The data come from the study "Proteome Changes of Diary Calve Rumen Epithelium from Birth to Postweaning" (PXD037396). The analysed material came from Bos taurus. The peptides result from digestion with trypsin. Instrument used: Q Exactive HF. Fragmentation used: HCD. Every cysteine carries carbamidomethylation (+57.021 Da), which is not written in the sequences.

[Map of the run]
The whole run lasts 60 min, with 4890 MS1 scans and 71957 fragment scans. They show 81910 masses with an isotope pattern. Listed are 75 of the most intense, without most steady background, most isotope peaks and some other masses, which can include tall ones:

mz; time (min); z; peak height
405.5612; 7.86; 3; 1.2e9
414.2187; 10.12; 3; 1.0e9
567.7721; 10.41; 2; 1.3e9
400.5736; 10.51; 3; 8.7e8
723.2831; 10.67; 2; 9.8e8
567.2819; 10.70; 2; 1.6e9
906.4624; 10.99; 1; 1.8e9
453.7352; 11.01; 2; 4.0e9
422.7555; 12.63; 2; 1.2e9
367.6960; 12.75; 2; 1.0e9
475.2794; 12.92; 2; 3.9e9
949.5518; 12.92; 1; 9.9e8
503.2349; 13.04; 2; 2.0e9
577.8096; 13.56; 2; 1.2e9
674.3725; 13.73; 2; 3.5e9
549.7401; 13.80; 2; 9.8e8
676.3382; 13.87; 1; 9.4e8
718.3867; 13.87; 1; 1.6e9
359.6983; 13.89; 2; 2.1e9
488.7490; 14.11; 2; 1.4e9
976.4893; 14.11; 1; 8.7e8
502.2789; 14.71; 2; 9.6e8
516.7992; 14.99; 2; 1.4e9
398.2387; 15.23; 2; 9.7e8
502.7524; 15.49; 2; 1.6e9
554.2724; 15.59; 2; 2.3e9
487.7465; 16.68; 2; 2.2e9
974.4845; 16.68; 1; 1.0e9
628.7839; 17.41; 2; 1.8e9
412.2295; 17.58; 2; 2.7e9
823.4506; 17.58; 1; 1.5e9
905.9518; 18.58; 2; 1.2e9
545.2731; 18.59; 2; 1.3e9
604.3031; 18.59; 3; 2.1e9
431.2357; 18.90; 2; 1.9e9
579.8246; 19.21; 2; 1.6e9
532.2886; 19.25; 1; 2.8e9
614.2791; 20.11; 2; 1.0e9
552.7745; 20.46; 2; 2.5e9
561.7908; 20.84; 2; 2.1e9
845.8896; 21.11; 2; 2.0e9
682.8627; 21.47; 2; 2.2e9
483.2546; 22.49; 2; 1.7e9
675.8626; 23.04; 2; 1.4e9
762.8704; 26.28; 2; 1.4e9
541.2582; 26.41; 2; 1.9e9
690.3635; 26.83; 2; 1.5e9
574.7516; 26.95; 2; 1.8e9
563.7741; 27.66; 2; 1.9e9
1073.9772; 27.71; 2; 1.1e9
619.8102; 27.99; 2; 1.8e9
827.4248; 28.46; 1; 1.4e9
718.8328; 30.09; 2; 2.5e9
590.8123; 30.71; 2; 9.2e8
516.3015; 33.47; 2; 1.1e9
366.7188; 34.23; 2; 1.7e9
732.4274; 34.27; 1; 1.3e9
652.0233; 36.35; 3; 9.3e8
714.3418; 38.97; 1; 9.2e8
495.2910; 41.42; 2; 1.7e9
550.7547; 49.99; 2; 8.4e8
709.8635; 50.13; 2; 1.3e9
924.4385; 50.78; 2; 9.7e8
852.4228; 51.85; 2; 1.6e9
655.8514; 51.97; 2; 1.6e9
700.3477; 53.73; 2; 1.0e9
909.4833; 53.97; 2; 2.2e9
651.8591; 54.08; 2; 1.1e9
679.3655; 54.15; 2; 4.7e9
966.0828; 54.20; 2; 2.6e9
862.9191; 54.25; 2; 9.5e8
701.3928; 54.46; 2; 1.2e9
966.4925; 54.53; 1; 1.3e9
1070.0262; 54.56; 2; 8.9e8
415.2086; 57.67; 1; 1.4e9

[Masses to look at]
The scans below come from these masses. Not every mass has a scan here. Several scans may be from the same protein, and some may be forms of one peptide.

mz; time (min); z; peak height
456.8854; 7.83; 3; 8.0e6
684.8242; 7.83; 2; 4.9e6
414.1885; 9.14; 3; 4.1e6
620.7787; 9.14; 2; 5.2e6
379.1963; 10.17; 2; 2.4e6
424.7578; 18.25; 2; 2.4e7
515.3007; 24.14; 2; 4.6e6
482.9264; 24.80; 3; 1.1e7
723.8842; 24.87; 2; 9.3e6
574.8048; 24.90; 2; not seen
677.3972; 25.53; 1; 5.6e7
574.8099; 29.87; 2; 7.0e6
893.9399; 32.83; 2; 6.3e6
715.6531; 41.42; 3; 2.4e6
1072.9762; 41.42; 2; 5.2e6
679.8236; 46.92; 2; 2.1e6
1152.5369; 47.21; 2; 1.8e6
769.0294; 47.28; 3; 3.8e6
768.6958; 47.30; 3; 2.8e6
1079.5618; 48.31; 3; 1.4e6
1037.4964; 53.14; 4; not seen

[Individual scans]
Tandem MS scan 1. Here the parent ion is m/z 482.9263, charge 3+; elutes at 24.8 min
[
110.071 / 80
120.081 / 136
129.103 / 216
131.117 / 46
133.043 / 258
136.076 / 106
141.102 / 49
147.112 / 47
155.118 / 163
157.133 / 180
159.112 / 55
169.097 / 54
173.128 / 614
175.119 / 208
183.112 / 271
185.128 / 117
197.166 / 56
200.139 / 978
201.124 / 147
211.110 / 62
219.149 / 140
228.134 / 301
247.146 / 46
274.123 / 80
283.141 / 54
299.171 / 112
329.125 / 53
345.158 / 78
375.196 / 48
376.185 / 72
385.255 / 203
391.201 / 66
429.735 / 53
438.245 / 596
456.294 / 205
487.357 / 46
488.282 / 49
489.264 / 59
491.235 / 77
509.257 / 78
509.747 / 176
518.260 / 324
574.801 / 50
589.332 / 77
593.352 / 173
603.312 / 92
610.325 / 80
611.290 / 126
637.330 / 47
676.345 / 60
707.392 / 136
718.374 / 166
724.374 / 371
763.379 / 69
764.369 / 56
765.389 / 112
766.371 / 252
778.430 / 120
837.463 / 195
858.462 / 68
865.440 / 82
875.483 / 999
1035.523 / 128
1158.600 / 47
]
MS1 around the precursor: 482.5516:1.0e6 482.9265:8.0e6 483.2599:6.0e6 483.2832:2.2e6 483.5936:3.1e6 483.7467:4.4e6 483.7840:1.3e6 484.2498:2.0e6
Top hit: NLALCPANHAPLR - 99%
Fragment assignments:
[
110.071 / 80 <immonium H>
120.081 / 136 <none>
129.103 / 216 <none>
131.117 / 46 <none>
133.043 / 258 <immonium C(cam)>
136.076 / 106 <none>
141.102 / 49 <internal PA-CO>
147.112 / 47 <none>
155.118 / 163 <none>
157.133 / 180 <internal LA-CO>
159.112 / 55 <none>
169.097 / 54 <internal PA>
173.128 / 614 <none>
175.119 / 208 <y1>
183.112 / 271 <none>
185.128 / 117 <internal LA>
197.166 / 56 <none>
200.139 / 978 <a2>
201.124 / 147 <none>
211.110 / 62 <b2-NH3>
219.149 / 140 <none>
228.134 / 301 <b2>
247.146 / 46 <none>
274.123 / 80 <internal LC>
283.141 / 54 <internal PAN>
299.171 / 112 <b3>
329.125 / 53 <internal CPA>
345.158 / 78 <internal ALC>
375.196 / 48 <none>
376.185 / 72 <none>
385.255 / 203 <y3>
391.201 / 66 <none>
429.735 / 53 <y8-NH3++>
438.245 / 596 <y8++>
456.294 / 205 <y4>
487.357 / 46 <none>
488.282 / 49 <none>
489.264 / 59 <none>
491.235 / 77 <internal PANHA>
509.257 / 78 <none>
509.747 / 176 <y9-NH3++>
518.260 / 324 <y9++>
574.801 / 50 <y10++>
589.332 / 77 <none>
593.352 / 173 <y5>
603.312 / 92 <none>
610.325 / 80 <y11++>
611.290 / 126 <none>
637.330 / 47 <none>
676.345 / 60 <none>
707.392 / 136 <y6>
718.374 / 166 <none>
724.374 / 371 <none>
763.379 / 69 <none>
764.369 / 56 <none>
765.389 / 112 <none>
766.371 / 252 <none>
778.430 / 120 <y7>
837.463 / 195 <none>
858.462 / 68 <y8-NH3>
865.440 / 82 <none>
875.483 / 999 <y8>
1035.523 / 128 <y9>
1158.600 / 47 <none>
]

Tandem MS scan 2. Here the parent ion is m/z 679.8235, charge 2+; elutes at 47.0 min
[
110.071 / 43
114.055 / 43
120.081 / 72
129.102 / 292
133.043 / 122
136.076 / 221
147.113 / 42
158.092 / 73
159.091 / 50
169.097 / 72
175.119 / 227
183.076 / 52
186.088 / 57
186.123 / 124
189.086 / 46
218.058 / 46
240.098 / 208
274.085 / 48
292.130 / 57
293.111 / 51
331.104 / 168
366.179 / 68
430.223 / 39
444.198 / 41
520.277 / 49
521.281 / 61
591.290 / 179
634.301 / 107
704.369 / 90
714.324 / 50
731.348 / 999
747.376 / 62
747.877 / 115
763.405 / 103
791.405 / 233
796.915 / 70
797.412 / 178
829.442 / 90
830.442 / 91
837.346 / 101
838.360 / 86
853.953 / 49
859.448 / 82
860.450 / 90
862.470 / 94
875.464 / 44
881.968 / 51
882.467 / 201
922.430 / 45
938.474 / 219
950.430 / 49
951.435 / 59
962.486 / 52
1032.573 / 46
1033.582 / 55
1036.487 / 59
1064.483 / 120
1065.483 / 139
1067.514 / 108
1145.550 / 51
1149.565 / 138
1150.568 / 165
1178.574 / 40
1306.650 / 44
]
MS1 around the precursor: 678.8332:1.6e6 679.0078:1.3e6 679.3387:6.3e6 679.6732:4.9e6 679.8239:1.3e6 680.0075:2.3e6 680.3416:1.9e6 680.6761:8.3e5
Top hit: AGYEFSLGMVER - 99%
Fragment assignments:
[
110.071 / 43 <none>
114.055 / 43 <none>
120.081 / 72 <immonium F>
129.102 / 292 <none>
133.043 / 122 <none>
136.076 / 221 <immonium Y>
147.113 / 42 <none>
158.092 / 73 <y1-NH3>
159.091 / 50 <none>
169.097 / 72 <none>
175.119 / 227 <y1>
183.076 / 52 <none>
186.088 / 57 <none>
186.123 / 124 <none>
189.086 / 46 <none>
218.058 / 46 <none>
240.098 / 208 <none>
274.085 / 48 <none>
292.130 / 57 <b3>
293.111 / 51 <none>
331.104 / 168 <none>
366.179 / 68 <none>
430.223 / 39 <none>
444.198 / 41 <none>
520.277 / 49 <none>
521.281 / 61 <none>
591.290 / 179 <y5>
634.301 / 107 <none>
704.369 / 90 <y6>
714.324 / 50 <none>
731.348 / 999 <none>
747.376 / 62 <none>
747.877 / 115 <none>
763.405 / 103 <none>
791.405 / 233 <y7>
796.915 / 70 <none>
797.412 / 178 <none>
829.442 / 90 <none>
830.442 / 91 <none>
837.346 / 101 <none>
838.360 / 86 <none>
853.953 / 49 <none>
859.448 / 82 <none>
860.450 / 90 <none>
862.470 / 94 <none>
875.464 / 44 <none>
881.968 / 51 <none>
882.467 / 201 <none>
922.430 / 45 <none>
938.474 / 219 <y8>
950.430 / 49 <none>
951.435 / 59 <none>
962.486 / 52 <none>
1032.573 / 46 <none>
1033.582 / 55 <none>
1036.487 / 59 <none>
1064.483 / 120 <none>
1065.483 / 139 <none>
1067.514 / 108 <y9>
1145.550 / 51 <none>
1149.565 / 138 <none>
1150.568 / 165 <none>
1178.574 / 40 <none>
1306.650 / 44 <none>
]

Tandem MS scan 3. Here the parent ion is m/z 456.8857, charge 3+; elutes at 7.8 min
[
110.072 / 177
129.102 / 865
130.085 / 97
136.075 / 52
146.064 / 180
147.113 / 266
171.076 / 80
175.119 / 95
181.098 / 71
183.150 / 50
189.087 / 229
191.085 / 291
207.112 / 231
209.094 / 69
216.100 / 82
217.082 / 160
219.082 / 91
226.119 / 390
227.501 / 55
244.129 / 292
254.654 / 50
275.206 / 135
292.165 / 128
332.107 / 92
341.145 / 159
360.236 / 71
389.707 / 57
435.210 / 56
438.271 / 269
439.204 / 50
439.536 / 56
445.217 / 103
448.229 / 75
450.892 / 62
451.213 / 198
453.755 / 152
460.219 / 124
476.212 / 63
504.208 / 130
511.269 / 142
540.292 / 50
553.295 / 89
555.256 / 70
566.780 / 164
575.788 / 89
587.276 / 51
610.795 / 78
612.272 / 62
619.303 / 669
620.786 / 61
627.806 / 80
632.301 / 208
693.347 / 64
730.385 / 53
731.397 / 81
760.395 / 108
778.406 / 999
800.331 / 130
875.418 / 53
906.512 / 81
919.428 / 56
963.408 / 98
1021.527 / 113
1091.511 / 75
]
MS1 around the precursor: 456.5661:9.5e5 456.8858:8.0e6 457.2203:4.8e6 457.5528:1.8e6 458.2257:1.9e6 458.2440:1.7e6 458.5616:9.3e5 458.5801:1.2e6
Top hit: MSEDKPQDYKK - 99%
Fragment assignments:
[
110.072 / 177 <none>
129.102 / 865 <y1-H2O>
130.085 / 97 <y1-NH3>
136.075 / 52 <immonium Y>
146.064 / 180 <none>
147.113 / 266 <y1>
171.076 / 80 <none>
175.119 / 95 <none>
181.098 / 71 <none>
183.150 / 50 <none>
189.087 / 229 <internal SE-CO>
191.085 / 291 <a2>
207.112 / 231 <none>
209.094 / 69 <none>
216.100 / 82 <none>
217.082 / 160 <internal SE>
219.082 / 91 <b2>
226.119 / 390 <internal PQ>
227.501 / 55 <none>
244.129 / 292 <internal DK>
254.654 / 50 <none>
275.206 / 135 <y2>
292.165 / 128 <internal YK>
332.107 / 92 <internal SED>
341.145 / 159 <internal PQD>
360.236 / 71 <none>
389.707 / 57 <y6++>
435.210 / 56 <none>
438.271 / 269 <y3>
439.204 / 50 <none>
439.536 / 56 <none>
445.217 / 103 <none>
448.229 / 75 <none>
450.892 / 62 <none>
451.213 / 198 <p-NH3+++>
453.755 / 152 <y7++>
460.219 / 124 <none>
476.212 / 63 <none>
504.208 / 130 <internal PQDY>
511.269 / 142 <y8++>
540.292 / 50 <none>
553.295 / 89 <y4>
555.256 / 70 <none>
566.780 / 164 <y9-H2O++>
575.788 / 89 <y9++>
587.276 / 51 <none>
610.795 / 78 <y10-NH3++>
612.272 / 62 <none>
619.303 / 669 <y10++>
620.786 / 61 <none>
627.806 / 80 <none>
632.301 / 208 <internal PQDYK>
693.347 / 64 <none>
730.385 / 53 <none>
731.397 / 81 <none>
760.395 / 108 <y6-H2O>
778.406 / 999 <y6>
800.331 / 130 <none>
875.418 / 53 <none>
906.512 / 81 <y7>
919.428 / 56 <none>
963.408 / 98 <none>
1021.527 / 113 <y8>
1091.511 / 75 <none>
]

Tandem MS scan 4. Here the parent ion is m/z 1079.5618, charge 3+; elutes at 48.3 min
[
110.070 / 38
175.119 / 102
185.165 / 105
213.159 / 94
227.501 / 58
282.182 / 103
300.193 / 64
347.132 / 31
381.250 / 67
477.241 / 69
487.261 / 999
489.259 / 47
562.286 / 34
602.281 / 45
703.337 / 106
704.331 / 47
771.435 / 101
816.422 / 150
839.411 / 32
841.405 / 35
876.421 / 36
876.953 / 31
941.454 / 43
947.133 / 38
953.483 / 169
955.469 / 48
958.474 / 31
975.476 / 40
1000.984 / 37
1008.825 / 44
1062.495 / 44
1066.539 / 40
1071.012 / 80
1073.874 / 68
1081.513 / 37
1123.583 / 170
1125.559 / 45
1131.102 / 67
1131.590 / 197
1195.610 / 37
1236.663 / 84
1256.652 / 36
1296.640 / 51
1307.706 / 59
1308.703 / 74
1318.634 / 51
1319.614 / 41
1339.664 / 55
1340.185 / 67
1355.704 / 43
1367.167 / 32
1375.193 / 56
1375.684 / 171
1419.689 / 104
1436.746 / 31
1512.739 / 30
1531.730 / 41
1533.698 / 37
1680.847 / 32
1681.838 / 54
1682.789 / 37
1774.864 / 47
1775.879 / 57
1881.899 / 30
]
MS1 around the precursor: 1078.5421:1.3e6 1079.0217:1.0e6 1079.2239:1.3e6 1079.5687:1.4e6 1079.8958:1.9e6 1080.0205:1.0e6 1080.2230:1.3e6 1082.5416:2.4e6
Top hit: VLSVCSSNKPAIVEAGGMQ[+0.9840]ALGLHLTDPSQR - 85%
Fragment assignments:
[
110.070 / 38 <immonium H>
175.119 / 102 <y1>
185.165 / 105 <a2>
213.159 / 94 <b2>
227.501 / 58 <none>
282.182 / 103 <b3-H2O>
300.193 / 64 <b3>
347.132 / 31 <none>
381.250 / 67 <b4-H2O>
477.241 / 69 <y8++>
487.261 / 999 <y4>
489.259 / 47 <none>
562.286 / 34 <y10++>
602.281 / 45 <y5>
703.337 / 106 <y6>
704.331 / 47 <none>
771.435 / 101 <none>
816.422 / 150 <y7>
839.411 / 32 <none>
841.405 / 35 <y16++>
876.421 / 36 <none>
876.953 / 31 <y17++>
941.454 / 43 <y18++>
947.133 / 38 <none>
953.483 / 169 <y8>
955.469 / 48 <none>
958.474 / 31 <b9-NH3>
975.476 / 40 <b9>
1000.984 / 37 <b20++>
1008.825 / 44 <y29+++>
1062.495 / 44 <none>
1066.539 / 40 <y9>
1071.012 / 80 <none>
1073.874 / 68 <p-NH3+++>
1081.513 / 37 <none>
1123.583 / 170 <y10>
1125.559 / 45 <b11-H2O>
1131.102 / 67 <none>
1131.590 / 197 <y22++>
1195.610 / 37 <y23++>
1236.663 / 84 <y11>
1256.652 / 36 <b12>
1296.640 / 51 <none>
1307.706 / 59 <y12>
1308.703 / 74 <y12 isotope>
1318.634 / 51 <none>
1319.614 / 41 <none>
1339.664 / 55 <y26++>
1340.185 / 67 <none>
1355.704 / 43 <b13>
1367.167 / 32 <b27-NH3++>
1375.193 / 56 <none>
1375.684 / 171 <b27++>
1419.689 / 104 <y27++>
1436.746 / 31 <y13>
1512.739 / 30 <y29++>
1531.730 / 41 <b30++>
1533.698 / 37 <none>
1680.847 / 32 <none>
1681.838 / 54 <y16>
1682.789 / 37 <none>
1774.864 / 47 <none>
1775.879 / 57 <none>
1881.899 / 30 <y18>
]

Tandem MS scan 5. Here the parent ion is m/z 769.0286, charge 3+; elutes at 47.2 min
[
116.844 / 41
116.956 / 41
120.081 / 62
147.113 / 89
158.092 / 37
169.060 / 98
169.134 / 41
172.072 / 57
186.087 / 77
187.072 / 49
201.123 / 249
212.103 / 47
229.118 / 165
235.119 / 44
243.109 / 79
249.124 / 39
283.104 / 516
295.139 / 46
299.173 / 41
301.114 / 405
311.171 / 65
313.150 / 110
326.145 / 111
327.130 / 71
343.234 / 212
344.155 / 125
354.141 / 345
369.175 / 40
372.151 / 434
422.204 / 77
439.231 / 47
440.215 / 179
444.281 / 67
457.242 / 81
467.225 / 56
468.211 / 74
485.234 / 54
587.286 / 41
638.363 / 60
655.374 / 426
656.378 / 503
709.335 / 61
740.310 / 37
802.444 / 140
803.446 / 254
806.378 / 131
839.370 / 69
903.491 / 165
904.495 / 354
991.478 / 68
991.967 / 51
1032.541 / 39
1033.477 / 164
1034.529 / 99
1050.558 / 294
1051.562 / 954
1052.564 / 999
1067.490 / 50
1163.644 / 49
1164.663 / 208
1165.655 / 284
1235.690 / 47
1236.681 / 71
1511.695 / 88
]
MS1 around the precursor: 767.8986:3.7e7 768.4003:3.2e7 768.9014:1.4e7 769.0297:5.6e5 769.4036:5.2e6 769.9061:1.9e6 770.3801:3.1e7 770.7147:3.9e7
Top hit: MGHGDEIVLADVNFPSSSICR selected as M+1 - 60%
Fragment assignments:
[
116.844 / 41 <none>
116.956 / 41 <none>
120.081 / 62 <immonium F>
147.113 / 89 <none>
158.092 / 37 <y1-NH3>
169.060 / 98 <none>
169.134 / 41 <none>
172.072 / 57 <none>
186.087 / 77 <none>
187.072 / 49 <none>
201.123 / 249 <none>
212.103 / 47 <none>
229.118 / 165 <none>
235.119 / 44 <none>
243.109 / 79 <none>
249.124 / 39 <none>
283.104 / 516 <none>
295.139 / 46 <none>
299.173 / 41 <none>
301.114 / 405 <none>
311.171 / 65 <none>
313.150 / 110 <none>
326.145 / 111 <none>
327.130 / 71 <none>
343.234 / 212 <none>
344.155 / 125 <none>
354.141 / 345 <none>
369.175 / 40 <none>
372.151 / 434 <none>
422.204 / 77 <none>
439.231 / 47 <none>
440.215 / 179 <none>
444.281 / 67 <none>
457.242 / 81 <none>
467.225 / 56 <none>
468.211 / 74 <none>
485.234 / 54 <none>
587.286 / 41 <none>
638.363 / 60 <none>
655.374 / 426 <none>
656.378 / 503 <none>
709.335 / 61 <y6>
740.310 / 37 <b7>
802.444 / 140 <none>
803.446 / 254 <none>
806.378 / 131 <y7>
839.370 / 69 <b8>
903.491 / 165 <none>
904.495 / 354 <none>
991.478 / 68 <none>
991.967 / 51 <none>
1032.541 / 39 <none>
1033.477 / 164 <none>
1034.529 / 99 <none>
1050.558 / 294 <none>
1051.562 / 954 <none>
1052.564 / 999 <none>
1067.490 / 50 <y9>
1163.644 / 49 <none>
1164.663 / 208 <none>
1165.655 / 284 <none>
1235.690 / 47 <none>
1236.681 / 71 <none>
1511.695 / 88 <none>
]

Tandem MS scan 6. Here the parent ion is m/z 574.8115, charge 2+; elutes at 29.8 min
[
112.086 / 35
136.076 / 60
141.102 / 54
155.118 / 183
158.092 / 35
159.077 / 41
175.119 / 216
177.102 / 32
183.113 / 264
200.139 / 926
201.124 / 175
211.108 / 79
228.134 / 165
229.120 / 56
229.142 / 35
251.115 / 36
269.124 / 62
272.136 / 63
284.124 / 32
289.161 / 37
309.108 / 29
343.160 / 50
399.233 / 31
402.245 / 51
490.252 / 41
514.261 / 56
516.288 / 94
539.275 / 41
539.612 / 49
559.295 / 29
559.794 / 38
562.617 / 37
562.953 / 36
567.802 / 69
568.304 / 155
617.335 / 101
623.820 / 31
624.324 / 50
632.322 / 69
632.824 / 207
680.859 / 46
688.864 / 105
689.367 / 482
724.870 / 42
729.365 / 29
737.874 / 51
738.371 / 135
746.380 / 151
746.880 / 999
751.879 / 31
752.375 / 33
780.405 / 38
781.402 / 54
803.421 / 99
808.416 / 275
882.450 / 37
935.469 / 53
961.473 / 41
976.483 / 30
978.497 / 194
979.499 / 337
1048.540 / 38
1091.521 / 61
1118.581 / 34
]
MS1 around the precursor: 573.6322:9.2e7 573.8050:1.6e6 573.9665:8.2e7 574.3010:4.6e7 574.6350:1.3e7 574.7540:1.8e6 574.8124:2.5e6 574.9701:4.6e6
Top hit: VTSSGSININR selected as M+1 - 99%
Fragment assignments:
[
112.086 / 35 <immonium R-NH3>
136.076 / 60 <none>
141.102 / 54 <none>
155.118 / 183 <none>
158.092 / 35 <y1-NH3>
159.077 / 41 <none>
175.119 / 216 <y1>
177.102 / 32 <none>
183.113 / 264 <b2-H2O>
200.139 / 926 <none>
201.124 / 175 <b2>
211.108 / 79 <none>
228.134 / 165 <none>
229.120 / 56 <none>
229.142 / 35 <none>
251.115 / 36 <none>
269.124 / 62 <none>
272.136 / 63 <y2-NH3>
284.124 / 32 <none>
289.161 / 37 <y2>
309.108 / 29 <none>
343.160 / 50 <none>
399.233 / 31 <none>
402.245 / 51 <y3>
490.252 / 41 <none>
514.261 / 56 <none>
516.288 / 94 <y4>
539.275 / 41 <none>
539.612 / 49 <none>
559.295 / 29 <none>
559.794 / 38 <none>
562.617 / 37 <none>
562.953 / 36 <none>
567.802 / 69 <none>
568.304 / 155 <none>
617.335 / 101 <none>
623.820 / 31 <none>
624.324 / 50 <none>
632.322 / 69 <b7>
632.824 / 207 <none>
680.859 / 46 <none>
688.864 / 105 <none>
689.367 / 482 <none>
724.870 / 42 <none>
729.365 / 29 <none>
737.874 / 51 <none>
738.371 / 135 <none>
746.380 / 151 <none>
746.880 / 999 <none>
751.879 / 31 <none>
752.375 / 33 <none>
780.405 / 38 <none>
781.402 / 54 <none>
803.421 / 99 <none>
808.416 / 275 <none>
882.450 / 37 <none>
935.469 / 53 <none>
961.473 / 41 <none>
976.483 / 30 <none>
978.497 / 194 <none>
979.499 / 337 <none>
1048.540 / 38 <y10>
1091.521 / 61 <none>
1118.581 / 34 <none>
]

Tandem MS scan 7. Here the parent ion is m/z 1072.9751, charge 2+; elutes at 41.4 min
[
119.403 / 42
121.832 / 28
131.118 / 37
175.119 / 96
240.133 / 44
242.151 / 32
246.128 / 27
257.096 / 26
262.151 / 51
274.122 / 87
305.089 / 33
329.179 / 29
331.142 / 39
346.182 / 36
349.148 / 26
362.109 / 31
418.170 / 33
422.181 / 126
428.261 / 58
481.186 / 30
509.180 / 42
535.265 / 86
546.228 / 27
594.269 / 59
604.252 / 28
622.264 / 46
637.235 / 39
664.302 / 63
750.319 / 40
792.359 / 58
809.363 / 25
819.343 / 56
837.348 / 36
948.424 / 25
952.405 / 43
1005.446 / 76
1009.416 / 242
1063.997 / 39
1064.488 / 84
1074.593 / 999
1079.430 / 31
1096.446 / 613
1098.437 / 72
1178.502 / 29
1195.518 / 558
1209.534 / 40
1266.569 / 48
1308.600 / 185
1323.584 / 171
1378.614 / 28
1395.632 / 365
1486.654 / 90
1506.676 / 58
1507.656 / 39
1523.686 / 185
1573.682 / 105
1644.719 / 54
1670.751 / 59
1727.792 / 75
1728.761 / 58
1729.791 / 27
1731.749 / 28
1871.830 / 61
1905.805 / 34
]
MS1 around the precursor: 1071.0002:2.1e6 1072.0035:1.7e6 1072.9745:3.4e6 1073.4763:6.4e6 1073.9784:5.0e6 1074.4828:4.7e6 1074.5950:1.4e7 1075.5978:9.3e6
Top hit: LCGSGFQSIVSGCQEICSR - 99%
Fragment assignments:
[
119.403 / 42 <none>
121.832 / 28 <none>
131.118 / 37 <none>
175.119 / 96 <y1>
240.133 / 44 <none>
242.151 / 32 <none>
246.128 / 27 <a2>
257.096 / 26 <none>
262.151 / 51 <y2>
274.122 / 87 <b2>
305.089 / 33 <internal CGS>
329.179 / 29 <internal QSI>
331.142 / 39 <b3>
346.182 / 36 <none>
349.148 / 26 <internal GSGF>
362.109 / 31 <internal CGSG>
418.170 / 33 <b4>
422.181 / 126 <y3>
428.261 / 58 <none>
481.186 / 30 <none>
509.180 / 42 <none>
535.265 / 86 <y4>
546.228 / 27 <none>
594.269 / 59 <a6>
604.252 / 28 <b6-H2O>
622.264 / 46 <b6>
637.235 / 39 <none>
664.302 / 63 <y5>
750.319 / 40 <b7>
792.359 / 58 <y6>
809.363 / 25 <a8>
819.343 / 56 <b8-H2O>
837.348 / 36 <b8>
948.424 / 25 <none>
952.405 / 43 <y7>
1005.446 / 76 <none>
1009.416 / 242 <y8>
1063.997 / 39 <none>
1064.488 / 84 <none>
1074.593 / 999 <none>
1079.430 / 31 <y9-NH3>
1096.446 / 613 <y9>
1098.437 / 72 <none>
1178.502 / 29 <y10-NH3>
1195.518 / 558 <y10>
1209.534 / 40 <none>
1266.569 / 48 <none>
1308.600 / 185 <y11>
1323.584 / 171 <none>
1378.614 / 28 <y12-NH3>
1395.632 / 365 <y12>
1486.654 / 90 <none>
1506.676 / 58 <y13-NH3>
1507.656 / 39 <none>
1523.686 / 185 <y13>
1573.682 / 105 <none>
1644.719 / 54 <none>
1670.751 / 59 <y14>
1727.792 / 75 <y15>
1728.761 / 58 <none>
1729.791 / 27 <none>
1731.749 / 28 <none>
1871.830 / 61 <y17>
1905.805 / 34 <none>
]

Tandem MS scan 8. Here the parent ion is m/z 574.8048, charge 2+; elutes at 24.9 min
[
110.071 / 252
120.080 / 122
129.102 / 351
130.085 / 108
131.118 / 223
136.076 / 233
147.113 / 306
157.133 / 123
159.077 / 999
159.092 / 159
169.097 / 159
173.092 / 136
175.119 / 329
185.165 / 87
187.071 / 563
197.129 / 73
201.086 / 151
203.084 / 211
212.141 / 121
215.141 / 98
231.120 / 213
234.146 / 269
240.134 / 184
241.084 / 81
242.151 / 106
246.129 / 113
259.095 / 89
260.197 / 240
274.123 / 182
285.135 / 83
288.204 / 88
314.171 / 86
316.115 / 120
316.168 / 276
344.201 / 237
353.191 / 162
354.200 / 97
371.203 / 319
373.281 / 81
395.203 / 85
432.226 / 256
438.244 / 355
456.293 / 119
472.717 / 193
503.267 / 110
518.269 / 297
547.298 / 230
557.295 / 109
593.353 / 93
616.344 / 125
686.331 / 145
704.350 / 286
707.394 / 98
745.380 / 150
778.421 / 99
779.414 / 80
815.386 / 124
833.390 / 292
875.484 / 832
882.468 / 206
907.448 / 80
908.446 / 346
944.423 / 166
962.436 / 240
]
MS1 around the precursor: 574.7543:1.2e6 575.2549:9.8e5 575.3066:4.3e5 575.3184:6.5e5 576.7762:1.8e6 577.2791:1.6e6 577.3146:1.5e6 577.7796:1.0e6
Compared with scan 1, the neutral mass is about 298.16 Da lighter. The peaks in common include that scan's y1, y4, y5, y6, y7, y8, y8++ and y9++.
Top hit: LCPANHAPLR - 99%
Fragment assignments:
[
110.071 / 252 <immonium H>
120.080 / 122 <none>
129.102 / 351 <none>
130.085 / 108 <none>
131.118 / 223 <none>
136.076 / 233 <none>
147.113 / 306 <none>
157.133 / 123 <none>
159.077 / 999 <none>
159.092 / 159 <none>
169.097 / 159 <none>
173.092 / 136 <none>
175.119 / 329 <y1>
185.165 / 87 <none>
187.071 / 563 <none>
197.129 / 73 <none>
201.086 / 151 <none>
203.084 / 211 <none>
212.141 / 121 <none>
215.141 / 98 <none>
231.120 / 213 <none>
234.146 / 269 <none>
240.134 / 184 <none>
241.084 / 81 <none>
242.151 / 106 <none>
246.129 / 113 <a2>
259.095 / 89 <none>
260.197 / 240 <none>
274.123 / 182 <b2>
285.135 / 83 <none>
288.204 / 88 <y2>
314.171 / 86 <none>
316.115 / 120 <none>
316.168 / 276 <none>
344.201 / 237 <none>
353.191 / 162 <none>
354.200 / 97 <y6++>
371.203 / 319 <none>
373.281 / 81 <none>
395.203 / 85 <none>
432.226 / 256 <none>
438.244 / 355 <y8++>
456.293 / 119 <y4>
472.717 / 193 <none>
503.267 / 110 <none>
518.269 / 297 <y9++>
547.298 / 230 <none>
557.295 / 109 <none>
593.353 / 93 <y5>
616.344 / 125 <none>
686.331 / 145 <none>
704.350 / 286 <none>
707.394 / 98 <y6>
745.380 / 150 <none>
778.421 / 99 <y7>
779.414 / 80 <none>
815.386 / 124 <none>
833.390 / 292 <none>
875.484 / 832 <y8>
882.468 / 206 <none>
907.448 / 80 <none>
908.446 / 346 <none>
944.423 / 166 <none>
962.436 / 240 <none>
]

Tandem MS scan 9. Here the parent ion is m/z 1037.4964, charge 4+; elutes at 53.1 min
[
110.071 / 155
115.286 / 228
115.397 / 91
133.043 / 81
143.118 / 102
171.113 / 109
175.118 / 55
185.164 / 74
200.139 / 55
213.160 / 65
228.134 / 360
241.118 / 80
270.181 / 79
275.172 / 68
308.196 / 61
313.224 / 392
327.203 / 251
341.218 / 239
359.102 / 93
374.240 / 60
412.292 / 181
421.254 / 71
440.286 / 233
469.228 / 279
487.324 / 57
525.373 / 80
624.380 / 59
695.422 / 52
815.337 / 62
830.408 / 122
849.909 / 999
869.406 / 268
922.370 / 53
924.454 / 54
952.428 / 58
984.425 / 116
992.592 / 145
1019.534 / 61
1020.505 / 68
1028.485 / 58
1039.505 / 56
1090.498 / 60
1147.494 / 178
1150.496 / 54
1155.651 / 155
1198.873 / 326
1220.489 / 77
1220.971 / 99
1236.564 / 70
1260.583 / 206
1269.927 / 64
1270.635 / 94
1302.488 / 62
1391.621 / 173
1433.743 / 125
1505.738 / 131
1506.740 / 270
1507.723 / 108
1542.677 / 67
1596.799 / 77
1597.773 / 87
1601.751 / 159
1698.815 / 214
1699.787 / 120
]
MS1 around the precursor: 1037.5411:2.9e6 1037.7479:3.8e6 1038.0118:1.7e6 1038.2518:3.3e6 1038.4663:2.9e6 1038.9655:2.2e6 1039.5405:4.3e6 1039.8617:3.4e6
Top hit: LGGIVLPNDGQCHLENDVYTMSHYYDYPSIAHLVQK - 90%
Fragment assignments:
[
110.071 / 155 <immonium H>
115.286 / 228 <none>
115.397 / 91 <none>
133.043 / 81 <immonium C(cam)>
143.118 / 102 <a2>
171.113 / 109 <b2>
175.118 / 55 <none>
185.164 / 74 <none>
200.139 / 55 <a3>
213.160 / 65 <none>
228.134 / 360 <b3>
241.118 / 80 <none>
270.181 / 79 <internal GIV>
275.172 / 68 <y2>
308.196 / 61 <none>
313.224 / 392 <a4>
327.203 / 251 <internal GGIV>
341.218 / 239 <b4>
359.102 / 93 <none>
374.240 / 60 <y3>
412.292 / 181 <a5>
421.254 / 71 <internal AHLV>
440.286 / 233 <b5>
469.228 / 279 <none>
487.324 / 57 <y4>
525.373 / 80 <none>
624.380 / 59 <y5>
695.422 / 52 <y6>
815.337 / 62 <none>
830.408 / 122 <none>
849.909 / 999 <none>
869.406 / 268 <none>
922.370 / 53 <none>
924.454 / 54 <none>
952.428 / 58 <none>
984.425 / 116 <none>
992.592 / 145 <y9>
1019.534 / 61 <none>
1020.505 / 68 <none>
1028.485 / 58 <none>
1039.505 / 56 <none>
1090.498 / 60 <none>
1147.494 / 178 <none>
1150.496 / 54 <none>
1155.651 / 155 <y10>
1198.873 / 326 <y30+++>
1220.489 / 77 <none>
1220.971 / 99 <none>
1236.564 / 70 <y31+++>
1260.583 / 206 <none>
1269.927 / 64 <none>
1270.635 / 94 <none>
1302.488 / 62 <none>
1391.621 / 173 <none>
1433.743 / 125 <y12>
1505.738 / 131 <none>
1506.740 / 270 <none>
1507.723 / 108 <none>
1542.677 / 67 <none>
1596.799 / 77 <y13>
1597.773 / 87 <none>
1601.751 / 159 <none>
1698.815 / 214 <none>
1699.787 / 120 <none>
]

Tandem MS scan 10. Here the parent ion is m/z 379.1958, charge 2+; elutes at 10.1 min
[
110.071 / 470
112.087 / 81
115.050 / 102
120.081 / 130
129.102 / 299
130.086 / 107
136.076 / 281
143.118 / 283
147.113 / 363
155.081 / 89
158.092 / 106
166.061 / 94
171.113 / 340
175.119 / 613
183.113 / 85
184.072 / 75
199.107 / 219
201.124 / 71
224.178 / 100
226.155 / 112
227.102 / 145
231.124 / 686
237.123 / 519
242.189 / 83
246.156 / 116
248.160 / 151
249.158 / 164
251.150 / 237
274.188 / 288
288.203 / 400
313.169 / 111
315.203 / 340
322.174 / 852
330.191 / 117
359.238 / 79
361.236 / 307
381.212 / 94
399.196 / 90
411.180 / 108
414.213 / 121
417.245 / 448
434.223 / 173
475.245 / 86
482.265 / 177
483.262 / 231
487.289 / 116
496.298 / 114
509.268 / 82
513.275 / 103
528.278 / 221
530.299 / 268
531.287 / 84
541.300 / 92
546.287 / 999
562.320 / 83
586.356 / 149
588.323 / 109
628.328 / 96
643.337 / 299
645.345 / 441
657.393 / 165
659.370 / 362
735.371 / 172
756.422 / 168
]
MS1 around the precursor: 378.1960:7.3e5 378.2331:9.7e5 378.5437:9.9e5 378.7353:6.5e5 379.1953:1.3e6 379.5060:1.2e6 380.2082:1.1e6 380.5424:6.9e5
Top hit: GGPEEIR - 95%
Fragment assignments:
[
110.071 / 470 <none>
112.087 / 81 <immonium R-NH3>
115.050 / 102 <b2>
120.081 / 130 <none>
129.102 / 299 <none>
130.086 / 107 <none>
136.076 / 281 <none>
143.118 / 283 <none>
147.113 / 363 <none>
155.081 / 89 <none>
158.092 / 106 <y1-NH3>
166.061 / 94 <none>
171.113 / 340 <none>
175.119 / 613 <y1>
183.113 / 85 <none>
184.072 / 75 <none>
199.107 / 219 <none>
201.124 / 71 <none>
224.178 / 100 <none>
226.155 / 112 <none>
227.102 / 145 <none>
231.124 / 686 <none>
237.123 / 519 <none>
242.189 / 83 <none>
246.156 / 116 <none>
248.160 / 151 <none>
249.158 / 164 <none>
251.150 / 237 <none>
274.188 / 288 <none>
288.203 / 400 <y2>
313.169 / 111 <y5-H2O++>
315.203 / 340 <none>
322.174 / 852 <y5++>
330.191 / 117 <none>
359.238 / 79 <none>
361.236 / 307 <none>
381.212 / 94 <none>
399.196 / 90 <none>
411.180 / 108 <none>
414.213 / 121 <none>
417.245 / 448 <y3>
434.223 / 173 <none>
475.245 / 86 <none>
482.265 / 177 <none>
483.262 / 231 <none>
487.289 / 116 <none>
496.298 / 114 <none>
509.268 / 82 <none>
513.275 / 103 <none>
528.278 / 221 <y4-H2O>
530.299 / 268 <none>
531.287 / 84 <none>
541.300 / 92 <none>
546.287 / 999 <y4>
562.320 / 83 <none>
586.356 / 149 <none>
588.323 / 109 <none>
628.328 / 96 <none>
643.337 / 299 <y5>
645.345 / 441 <none>
657.393 / 165 <none>
659.370 / 362 <none>
735.371 / 172 <none>
756.422 / 168 <none>
]
Looks chimeric with: VAVATPAK [z=2] - y1 147.113, b2 171.113, y3 315.203, y5 487.289, y6 586.356, y7 657.393

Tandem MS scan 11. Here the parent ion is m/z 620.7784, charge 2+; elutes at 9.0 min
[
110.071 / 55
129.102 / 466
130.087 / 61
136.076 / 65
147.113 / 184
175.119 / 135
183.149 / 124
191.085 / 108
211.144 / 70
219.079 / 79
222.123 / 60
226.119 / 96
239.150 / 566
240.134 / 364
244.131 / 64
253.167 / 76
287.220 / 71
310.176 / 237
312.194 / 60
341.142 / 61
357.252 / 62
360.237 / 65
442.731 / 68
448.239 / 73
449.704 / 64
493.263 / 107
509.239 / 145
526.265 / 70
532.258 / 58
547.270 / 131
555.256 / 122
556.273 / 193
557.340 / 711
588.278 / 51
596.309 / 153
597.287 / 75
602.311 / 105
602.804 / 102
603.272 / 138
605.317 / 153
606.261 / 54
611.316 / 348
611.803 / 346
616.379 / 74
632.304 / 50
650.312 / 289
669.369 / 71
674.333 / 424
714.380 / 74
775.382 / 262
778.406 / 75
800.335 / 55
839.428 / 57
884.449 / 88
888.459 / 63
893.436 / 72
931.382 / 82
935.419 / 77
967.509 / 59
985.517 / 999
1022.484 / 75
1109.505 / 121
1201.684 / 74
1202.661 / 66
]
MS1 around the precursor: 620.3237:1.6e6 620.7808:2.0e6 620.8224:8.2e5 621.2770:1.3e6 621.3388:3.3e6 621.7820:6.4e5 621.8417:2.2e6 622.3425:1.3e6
Against scan 3, the neutral mass is about 128.09 Da lighter. Recurring here: scan 3's b2 and y1. Moved by the same mass, divided by the ion's charge: that scan's y3 to 310.176 (y2 here), y6 to 650.312 (y5 here), y7 to 778.406 (y6 here), y8 to 893.436 (y7 here), y10++ to 555.256 (y9++ here).
Top hit: MSEDKPQDYK - 99%
Fragment assignments:
[
110.071 / 55 <none>
129.102 / 466 <y1-H2O>
130.087 / 61 <y1-NH3>
136.076 / 65 <immonium Y>
147.113 / 184 <y1>
175.119 / 135 <none>
183.149 / 124 <none>
191.085 / 108 <a2>
211.144 / 70 <none>
219.079 / 79 <b2>
222.123 / 60 <none>
226.119 / 96 <none>
239.150 / 566 <none>
240.134 / 364 <none>
244.131 / 64 <none>
253.167 / 76 <none>
287.220 / 71 <none>
310.176 / 237 <y2>
312.194 / 60 <none>
341.142 / 61 <none>
357.252 / 62 <none>
360.237 / 65 <none>
442.731 / 68 <none>
448.239 / 73 <none>
449.704 / 64 <none>
493.263 / 107 <none>
509.239 / 145 <none>
526.265 / 70 <none>
532.258 / 58 <none>
547.270 / 131 <none>
555.256 / 122 <y9++>
556.273 / 193 <none>
557.340 / 711 <none>
588.278 / 51 <none>
596.309 / 153 <none>
597.287 / 75 <none>
602.311 / 105 <none>
602.804 / 102 <none>
603.272 / 138 <none>
605.317 / 153 <none>
606.261 / 54 <none>
611.316 / 348 <none>
611.803 / 346 <none>
616.379 / 74 <none>
632.304 / 50 <y5-H2O>
650.312 / 289 <y5>
669.369 / 71 <none>
674.333 / 424 <none>
714.380 / 74 <none>
775.382 / 262 <none>
778.406 / 75 <y6>
800.335 / 55 <none>
839.428 / 57 <none>
884.449 / 88 <none>
888.459 / 63 <none>
893.436 / 72 <y7>
931.382 / 82 <b8>
935.419 / 77 <none>
967.509 / 59 <none>
985.517 / 999 <none>
1022.484 / 75 <y8>
1109.505 / 121 <y9>
1201.684 / 74 <none>
1202.661 / 66 <none>
]
Looks chimeric with: QKPITPETAEK [z=2] - y4 448.239, y6 674.333, y7 775.382, y9 985.517

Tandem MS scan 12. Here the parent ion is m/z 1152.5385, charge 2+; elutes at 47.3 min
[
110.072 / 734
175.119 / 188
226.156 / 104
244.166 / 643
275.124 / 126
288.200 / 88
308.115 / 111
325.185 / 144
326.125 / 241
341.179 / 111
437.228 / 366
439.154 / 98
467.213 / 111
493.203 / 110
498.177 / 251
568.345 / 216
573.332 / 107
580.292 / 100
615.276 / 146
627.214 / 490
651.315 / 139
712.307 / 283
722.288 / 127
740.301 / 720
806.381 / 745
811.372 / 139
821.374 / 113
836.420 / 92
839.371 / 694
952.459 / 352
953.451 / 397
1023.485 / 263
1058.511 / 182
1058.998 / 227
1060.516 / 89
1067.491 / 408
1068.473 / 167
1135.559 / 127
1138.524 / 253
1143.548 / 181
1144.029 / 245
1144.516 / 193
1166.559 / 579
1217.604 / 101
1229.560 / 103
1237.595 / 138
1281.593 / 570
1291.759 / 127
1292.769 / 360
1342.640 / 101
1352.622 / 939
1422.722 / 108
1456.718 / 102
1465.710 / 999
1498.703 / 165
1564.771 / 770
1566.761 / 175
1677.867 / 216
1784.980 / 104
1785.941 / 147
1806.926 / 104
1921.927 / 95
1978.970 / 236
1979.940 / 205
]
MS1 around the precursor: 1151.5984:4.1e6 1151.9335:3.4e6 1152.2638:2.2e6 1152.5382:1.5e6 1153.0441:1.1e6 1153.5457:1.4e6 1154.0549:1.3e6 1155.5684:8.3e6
Top hit: MGHGDEIVLADVNFPSSSICR - 99%
Fragment assignments:
[
110.072 / 734 <immonium H>
175.119 / 188 <y1>
226.156 / 104 <none>
244.166 / 643 <none>
275.124 / 126 <none>
288.200 / 88 <none>
308.115 / 111 <b3-H2O>
325.185 / 144 <none>
326.125 / 241 <b3>
341.179 / 111 <none>
437.228 / 366 <none>
439.154 / 98 <internal HGDE>
467.213 / 111 <none>
493.203 / 110 <none>
498.177 / 251 <b5>
568.345 / 216 <none>
573.332 / 107 <none>
580.292 / 100 <none>
615.276 / 146 <none>
627.214 / 490 <b6>
651.315 / 139 <none>
712.307 / 283 <a7>
722.288 / 127 <b7-H2O>
740.301 / 720 <b7>
806.381 / 745 <y7>
811.372 / 139 <a8>
821.374 / 113 <b8-H2O>
836.420 / 92 <none>
839.371 / 694 <b8>
952.459 / 352 <b9>
953.451 / 397 <y8>
1023.485 / 263 <b10>
1058.511 / 182 <y19++>
1058.998 / 227 <none>
1060.516 / 89 <none>
1067.491 / 408 <y9>
1068.473 / 167 <none>
1135.559 / 127 <none>
1138.524 / 253 <b11>
1143.548 / 181 <p-H2O++>
1144.029 / 245 <p-NH3++>
1144.516 / 193 <none>
1166.559 / 579 <y10>
1217.604 / 101 <none>
1229.560 / 103 <none>
1237.595 / 138 <b12>
1281.593 / 570 <y11>
1291.759 / 127 <none>
1292.769 / 360 <none>
1342.640 / 101 <none>
1352.622 / 939 <y12>
1422.722 / 108 <none>
1456.718 / 102 <none>
1465.710 / 999 <y13>
1498.703 / 165 <b14>
1564.771 / 770 <y14>
1566.761 / 175 <none>
1677.867 / 216 <y15>
1784.980 / 104 <none>
1785.941 / 147 <none>
1806.926 / 104 <y16>
1921.927 / 95 <y17>
1978.970 / 236 <y18>
1979.940 / 205 <none>
]

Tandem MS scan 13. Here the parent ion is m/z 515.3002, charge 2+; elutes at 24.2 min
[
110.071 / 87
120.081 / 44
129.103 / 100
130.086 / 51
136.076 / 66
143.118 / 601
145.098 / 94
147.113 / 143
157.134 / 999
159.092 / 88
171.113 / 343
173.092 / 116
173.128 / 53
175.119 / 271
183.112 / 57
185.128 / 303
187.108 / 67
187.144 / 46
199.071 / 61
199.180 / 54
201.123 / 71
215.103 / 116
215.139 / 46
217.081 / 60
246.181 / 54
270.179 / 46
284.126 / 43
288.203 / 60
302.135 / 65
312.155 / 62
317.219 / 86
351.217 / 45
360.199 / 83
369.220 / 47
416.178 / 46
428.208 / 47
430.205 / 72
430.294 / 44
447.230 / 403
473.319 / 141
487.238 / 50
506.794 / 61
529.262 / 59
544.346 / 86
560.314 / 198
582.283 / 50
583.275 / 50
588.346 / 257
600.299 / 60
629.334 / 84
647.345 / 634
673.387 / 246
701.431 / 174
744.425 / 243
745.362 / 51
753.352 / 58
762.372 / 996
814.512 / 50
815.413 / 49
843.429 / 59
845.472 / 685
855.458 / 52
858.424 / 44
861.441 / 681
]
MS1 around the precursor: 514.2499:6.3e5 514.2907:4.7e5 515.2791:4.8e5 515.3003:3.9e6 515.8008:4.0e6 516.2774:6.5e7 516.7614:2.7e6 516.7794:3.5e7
Top hit: AITAENLAVK - 99%
Fragment assignments:
[
110.071 / 87 <none>
120.081 / 44 <none>
129.103 / 100 <y1-H2O>
130.086 / 51 <y1-NH3>
136.076 / 66 <none>
143.118 / 601 <none>
145.098 / 94 <none>
147.113 / 143 <y1>
157.134 / 999 <a2>
159.092 / 88 <none>
171.113 / 343 <none>
173.092 / 116 <none>
173.128 / 53 <none>
175.119 / 271 <none>
183.112 / 57 <none>
185.128 / 303 <b2>
187.108 / 67 <none>
187.144 / 46 <none>
199.071 / 61 <none>
199.180 / 54 <none>
201.123 / 71 <none>
215.103 / 116 <none>
215.139 / 46 <none>
217.081 / 60 <none>
246.181 / 54 <y2>
270.179 / 46 <none>
284.126 / 43 <internal TAE-H2O>
288.203 / 60 <none>
302.135 / 65 <internal TAE>
312.155 / 62 <none>
317.219 / 86 <y3>
351.217 / 45 <none>
360.199 / 83 <none>
369.220 / 47 <none>
416.178 / 46 <internal TAEN>
428.208 / 47 <none>
430.205 / 72 <none>
430.294 / 44 <none>
447.230 / 403 <none>
473.319 / 141 <none>
487.238 / 50 <none>
506.794 / 61 <none>
529.262 / 59 <none>
544.346 / 86 <y5>
560.314 / 198 <none>
582.283 / 50 <b6-H2O>
583.275 / 50 <b6-NH3>
588.346 / 257 <none>
600.299 / 60 <b6>
629.334 / 84 <none>
647.345 / 634 <none>
673.387 / 246 <y6>
701.431 / 174 <none>
744.425 / 243 <y7>
745.362 / 51 <none>
753.352 / 58 <none>
762.372 / 996 <none>
814.512 / 50 <none>
815.413 / 49 <none>
843.429 / 59 <none>
845.472 / 685 <y8>
855.458 / 52 <none>
858.424 / 44 <none>
861.441 / 681 <none>
]

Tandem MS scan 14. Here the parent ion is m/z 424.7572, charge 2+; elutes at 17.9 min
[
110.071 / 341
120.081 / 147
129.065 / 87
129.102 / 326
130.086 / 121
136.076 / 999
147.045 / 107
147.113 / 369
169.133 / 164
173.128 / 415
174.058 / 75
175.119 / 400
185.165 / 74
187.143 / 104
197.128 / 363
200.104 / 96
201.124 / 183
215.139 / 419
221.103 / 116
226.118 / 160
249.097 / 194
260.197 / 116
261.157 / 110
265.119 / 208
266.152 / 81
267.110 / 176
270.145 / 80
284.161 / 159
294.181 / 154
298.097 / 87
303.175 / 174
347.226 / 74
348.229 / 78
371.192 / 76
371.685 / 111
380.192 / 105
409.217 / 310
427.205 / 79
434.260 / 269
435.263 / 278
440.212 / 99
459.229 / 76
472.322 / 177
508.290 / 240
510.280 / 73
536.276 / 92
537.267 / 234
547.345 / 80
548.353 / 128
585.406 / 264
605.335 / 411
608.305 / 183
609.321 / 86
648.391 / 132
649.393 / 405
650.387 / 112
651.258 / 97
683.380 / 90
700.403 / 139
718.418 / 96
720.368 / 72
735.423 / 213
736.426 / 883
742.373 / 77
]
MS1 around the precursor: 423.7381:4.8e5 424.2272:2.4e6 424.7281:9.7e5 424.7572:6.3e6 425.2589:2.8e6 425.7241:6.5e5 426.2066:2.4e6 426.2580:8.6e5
Top hit: LSTISSLK - 99%
Fragment assignments:
[
110.071 / 341 <none>
120.081 / 147 <none>
129.065 / 87 <none>
129.102 / 326 <y1-H2O>
130.086 / 121 <y1-NH3>
136.076 / 999 <none>
147.045 / 107 <none>
147.113 / 369 <y1>
169.133 / 164 <none>
173.128 / 415 <a2>
174.058 / 75 <none>
175.119 / 400 <none>
185.165 / 74 <none>
187.143 / 104 <none>
197.128 / 363 <none>
200.104 / 96 <none>
201.124 / 183 <b2>
215.139 / 419 <none>
221.103 / 116 <none>
226.118 / 160 <none>
249.097 / 194 <none>
260.197 / 116 <y2>
261.157 / 110 <none>
265.119 / 208 <none>
266.152 / 81 <none>
267.110 / 176 <none>
270.145 / 80 <none>
284.161 / 159 <b3-H2O>
294.181 / 154 <none>
298.097 / 87 <none>
303.175 / 174 <none>
347.226 / 74 <y3>
348.229 / 78 <none>
371.192 / 76 <none>
371.685 / 111 <none>
380.192 / 105 <none>
409.217 / 310 <none>
427.205 / 79 <none>
434.260 / 269 <y4>
435.263 / 278 <none>
440.212 / 99 <none>
459.229 / 76 <none>
472.322 / 177 <none>
508.290 / 240 <none>
510.280 / 73 <none>
536.276 / 92 <none>
537.267 / 234 <none>
547.345 / 80 <y5>
548.353 / 128 <none>
585.406 / 264 <none>
605.335 / 411 <none>
608.305 / 183 <none>
609.321 / 86 <none>
648.391 / 132 <y6>
649.393 / 405 <none>
650.387 / 112 <none>
651.258 / 97 <none>
683.380 / 90 <none>
700.403 / 139 <none>
718.418 / 96 <none>
720.368 / 72 <none>
735.423 / 213 <y7>
736.426 / 883 <none>
742.373 / 77 <none>
]

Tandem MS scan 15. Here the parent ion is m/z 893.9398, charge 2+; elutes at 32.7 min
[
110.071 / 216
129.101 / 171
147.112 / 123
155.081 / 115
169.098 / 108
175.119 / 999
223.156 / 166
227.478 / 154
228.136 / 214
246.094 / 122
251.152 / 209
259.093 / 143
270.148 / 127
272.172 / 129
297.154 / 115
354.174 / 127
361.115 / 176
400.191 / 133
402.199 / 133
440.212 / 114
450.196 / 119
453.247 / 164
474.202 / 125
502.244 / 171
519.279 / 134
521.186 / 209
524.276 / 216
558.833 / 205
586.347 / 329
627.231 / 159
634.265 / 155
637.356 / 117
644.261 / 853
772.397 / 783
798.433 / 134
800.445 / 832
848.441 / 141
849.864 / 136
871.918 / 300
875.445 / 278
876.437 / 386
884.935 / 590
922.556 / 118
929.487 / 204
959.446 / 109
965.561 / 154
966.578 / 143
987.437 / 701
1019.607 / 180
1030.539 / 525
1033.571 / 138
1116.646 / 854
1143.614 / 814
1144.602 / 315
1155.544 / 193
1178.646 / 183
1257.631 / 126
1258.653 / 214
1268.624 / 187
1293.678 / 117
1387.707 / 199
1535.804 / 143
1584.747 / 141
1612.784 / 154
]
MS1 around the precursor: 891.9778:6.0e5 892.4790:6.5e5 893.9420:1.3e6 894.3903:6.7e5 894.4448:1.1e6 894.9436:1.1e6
Top hit: AGDREDITEPAICALR - 99%
Fragment assignments:
[
110.071 / 216 <none>
129.101 / 171 <none>
147.112 / 123 <none>
155.081 / 115 <none>
169.098 / 108 <internal PA>
175.119 / 999 <y1>
223.156 / 166 <none>
227.478 / 154 <none>
228.136 / 214 <none>
246.094 / 122 <none>
251.152 / 209 <none>
259.093 / 143 <none>
270.148 / 127 <none>
272.172 / 129 <none>
297.154 / 115 <none>
354.174 / 127 <none>
361.115 / 176 <none>
400.191 / 133 <b4>
402.199 / 133 <none>
440.212 / 114 <none>
450.196 / 119 <none>
453.247 / 164 <none>
474.202 / 125 <none>
502.244 / 171 <y4-NH3>
519.279 / 134 <y4>
521.186 / 209 <none>
524.276 / 216 <none>
558.833 / 205 <none>
586.347 / 329 <none>
627.231 / 159 <b6-NH3>
634.265 / 155 <none>
637.356 / 117 <none>
644.261 / 853 <b6>
772.397 / 783 <y13++>
798.433 / 134 <none>
800.445 / 832 <y7>
848.441 / 141 <none>
849.864 / 136 <none>
871.918 / 300 <none>
875.445 / 278 <none>
876.437 / 386 <none>
884.935 / 590 <p-H2O++>
922.556 / 118 <none>
929.487 / 204 <y8>
959.446 / 109 <a9>
965.561 / 154 <none>
966.578 / 143 <none>
987.437 / 701 <b9>
1019.607 / 180 <none>
1030.539 / 525 <y9>
1033.571 / 138 <none>
1116.646 / 854 <none>
1143.614 / 814 <y10>
1144.602 / 315 <none>
1155.544 / 193 <b11>
1178.646 / 183 <none>
1257.631 / 126 <none>
1258.653 / 214 <y11>
1268.624 / 187 <b12>
1293.678 / 117 <none>
1387.707 / 199 <y12>
1535.804 / 143 <none>
1584.747 / 141 <none>
1612.784 / 154 <b15>
]

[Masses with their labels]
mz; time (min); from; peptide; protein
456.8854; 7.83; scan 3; MSEDKPQDYKK; CTNNB1
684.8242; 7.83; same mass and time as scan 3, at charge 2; MSEDKPQDYKK; CTNNB1
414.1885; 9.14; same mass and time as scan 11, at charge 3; MSEDKPQDYK; CTNNB1
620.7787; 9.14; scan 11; MSEDKPQDYK; CTNNB1
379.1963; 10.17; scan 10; GGPEEIR; FUOM
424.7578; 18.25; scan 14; LSTISSLK; AKAP9
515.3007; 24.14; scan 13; AITAENLAVK; ACAA2
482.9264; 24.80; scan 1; NLALCPANHAPLR; CTNNB1
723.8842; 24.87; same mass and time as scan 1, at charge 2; NLALCPANHAPLR; CTNNB1
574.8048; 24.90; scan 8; LCPANHAPLR; CTNNB1
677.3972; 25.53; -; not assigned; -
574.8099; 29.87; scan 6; VTSSGSININR selected as M+1; AKAP9
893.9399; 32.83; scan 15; AGDREDITEPAICALR; CTNNB1
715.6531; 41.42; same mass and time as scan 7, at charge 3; LCGSGFQSIVSGCQEICSR; ACAA2
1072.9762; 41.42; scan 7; LCGSGFQSIVSGCQEICSR; ACAA2
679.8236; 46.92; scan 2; AGYEFSLGMVER; FUOM
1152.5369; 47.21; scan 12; MGHGDEIVLADVNFPSSSICR; FUOM
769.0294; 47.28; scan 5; MGHGDEIVLADVNFPSSSICR selected as M+1 (uncertain); FUOM, if the peptide is right
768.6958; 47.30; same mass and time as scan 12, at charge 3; MGHGDEIVLADVNFPSSSICR; FUOM
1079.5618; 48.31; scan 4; VLSVCSSNKPAIVEAGGMQ[+0.9840]ALGLHLTDPSQR; CTNNB1
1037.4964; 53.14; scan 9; LGGIVLPNDGQCHLENDVYTMSHYYDYPSIAHLVQK; ITGB1

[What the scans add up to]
- Scans 1, 3, 4, 8, 11 and 15: 6 peptides of Catenin beta-1 (CTNNB1, Q0VCX4). These scans cover residues 346-376, 454-469, 516-528 and 662-672 of its 781 residues.
- Scans 2, 10 and 12: 3 peptides of L-fucose mutarotase (FUOM, A0ABI0P3S4). These scans cover residues 22-49 and 105-116 of its 154 residues. Scan 5 may belong here too.
- Scans 6 and 14: 2 peptides of A-kinase anchoring protein 9 (AKAP9, A0A3Q1MK49). These scans cover residues 3132-3139 and 3931-3941 of its 4049 residues.
- Scans 7 and 13: 2 peptides of 3-ketoacyl-CoA thiolase, mitochondrial (ACAA2, Q3T0R7). These scans cover residues 91-109 and 162-171 of its 397 residues.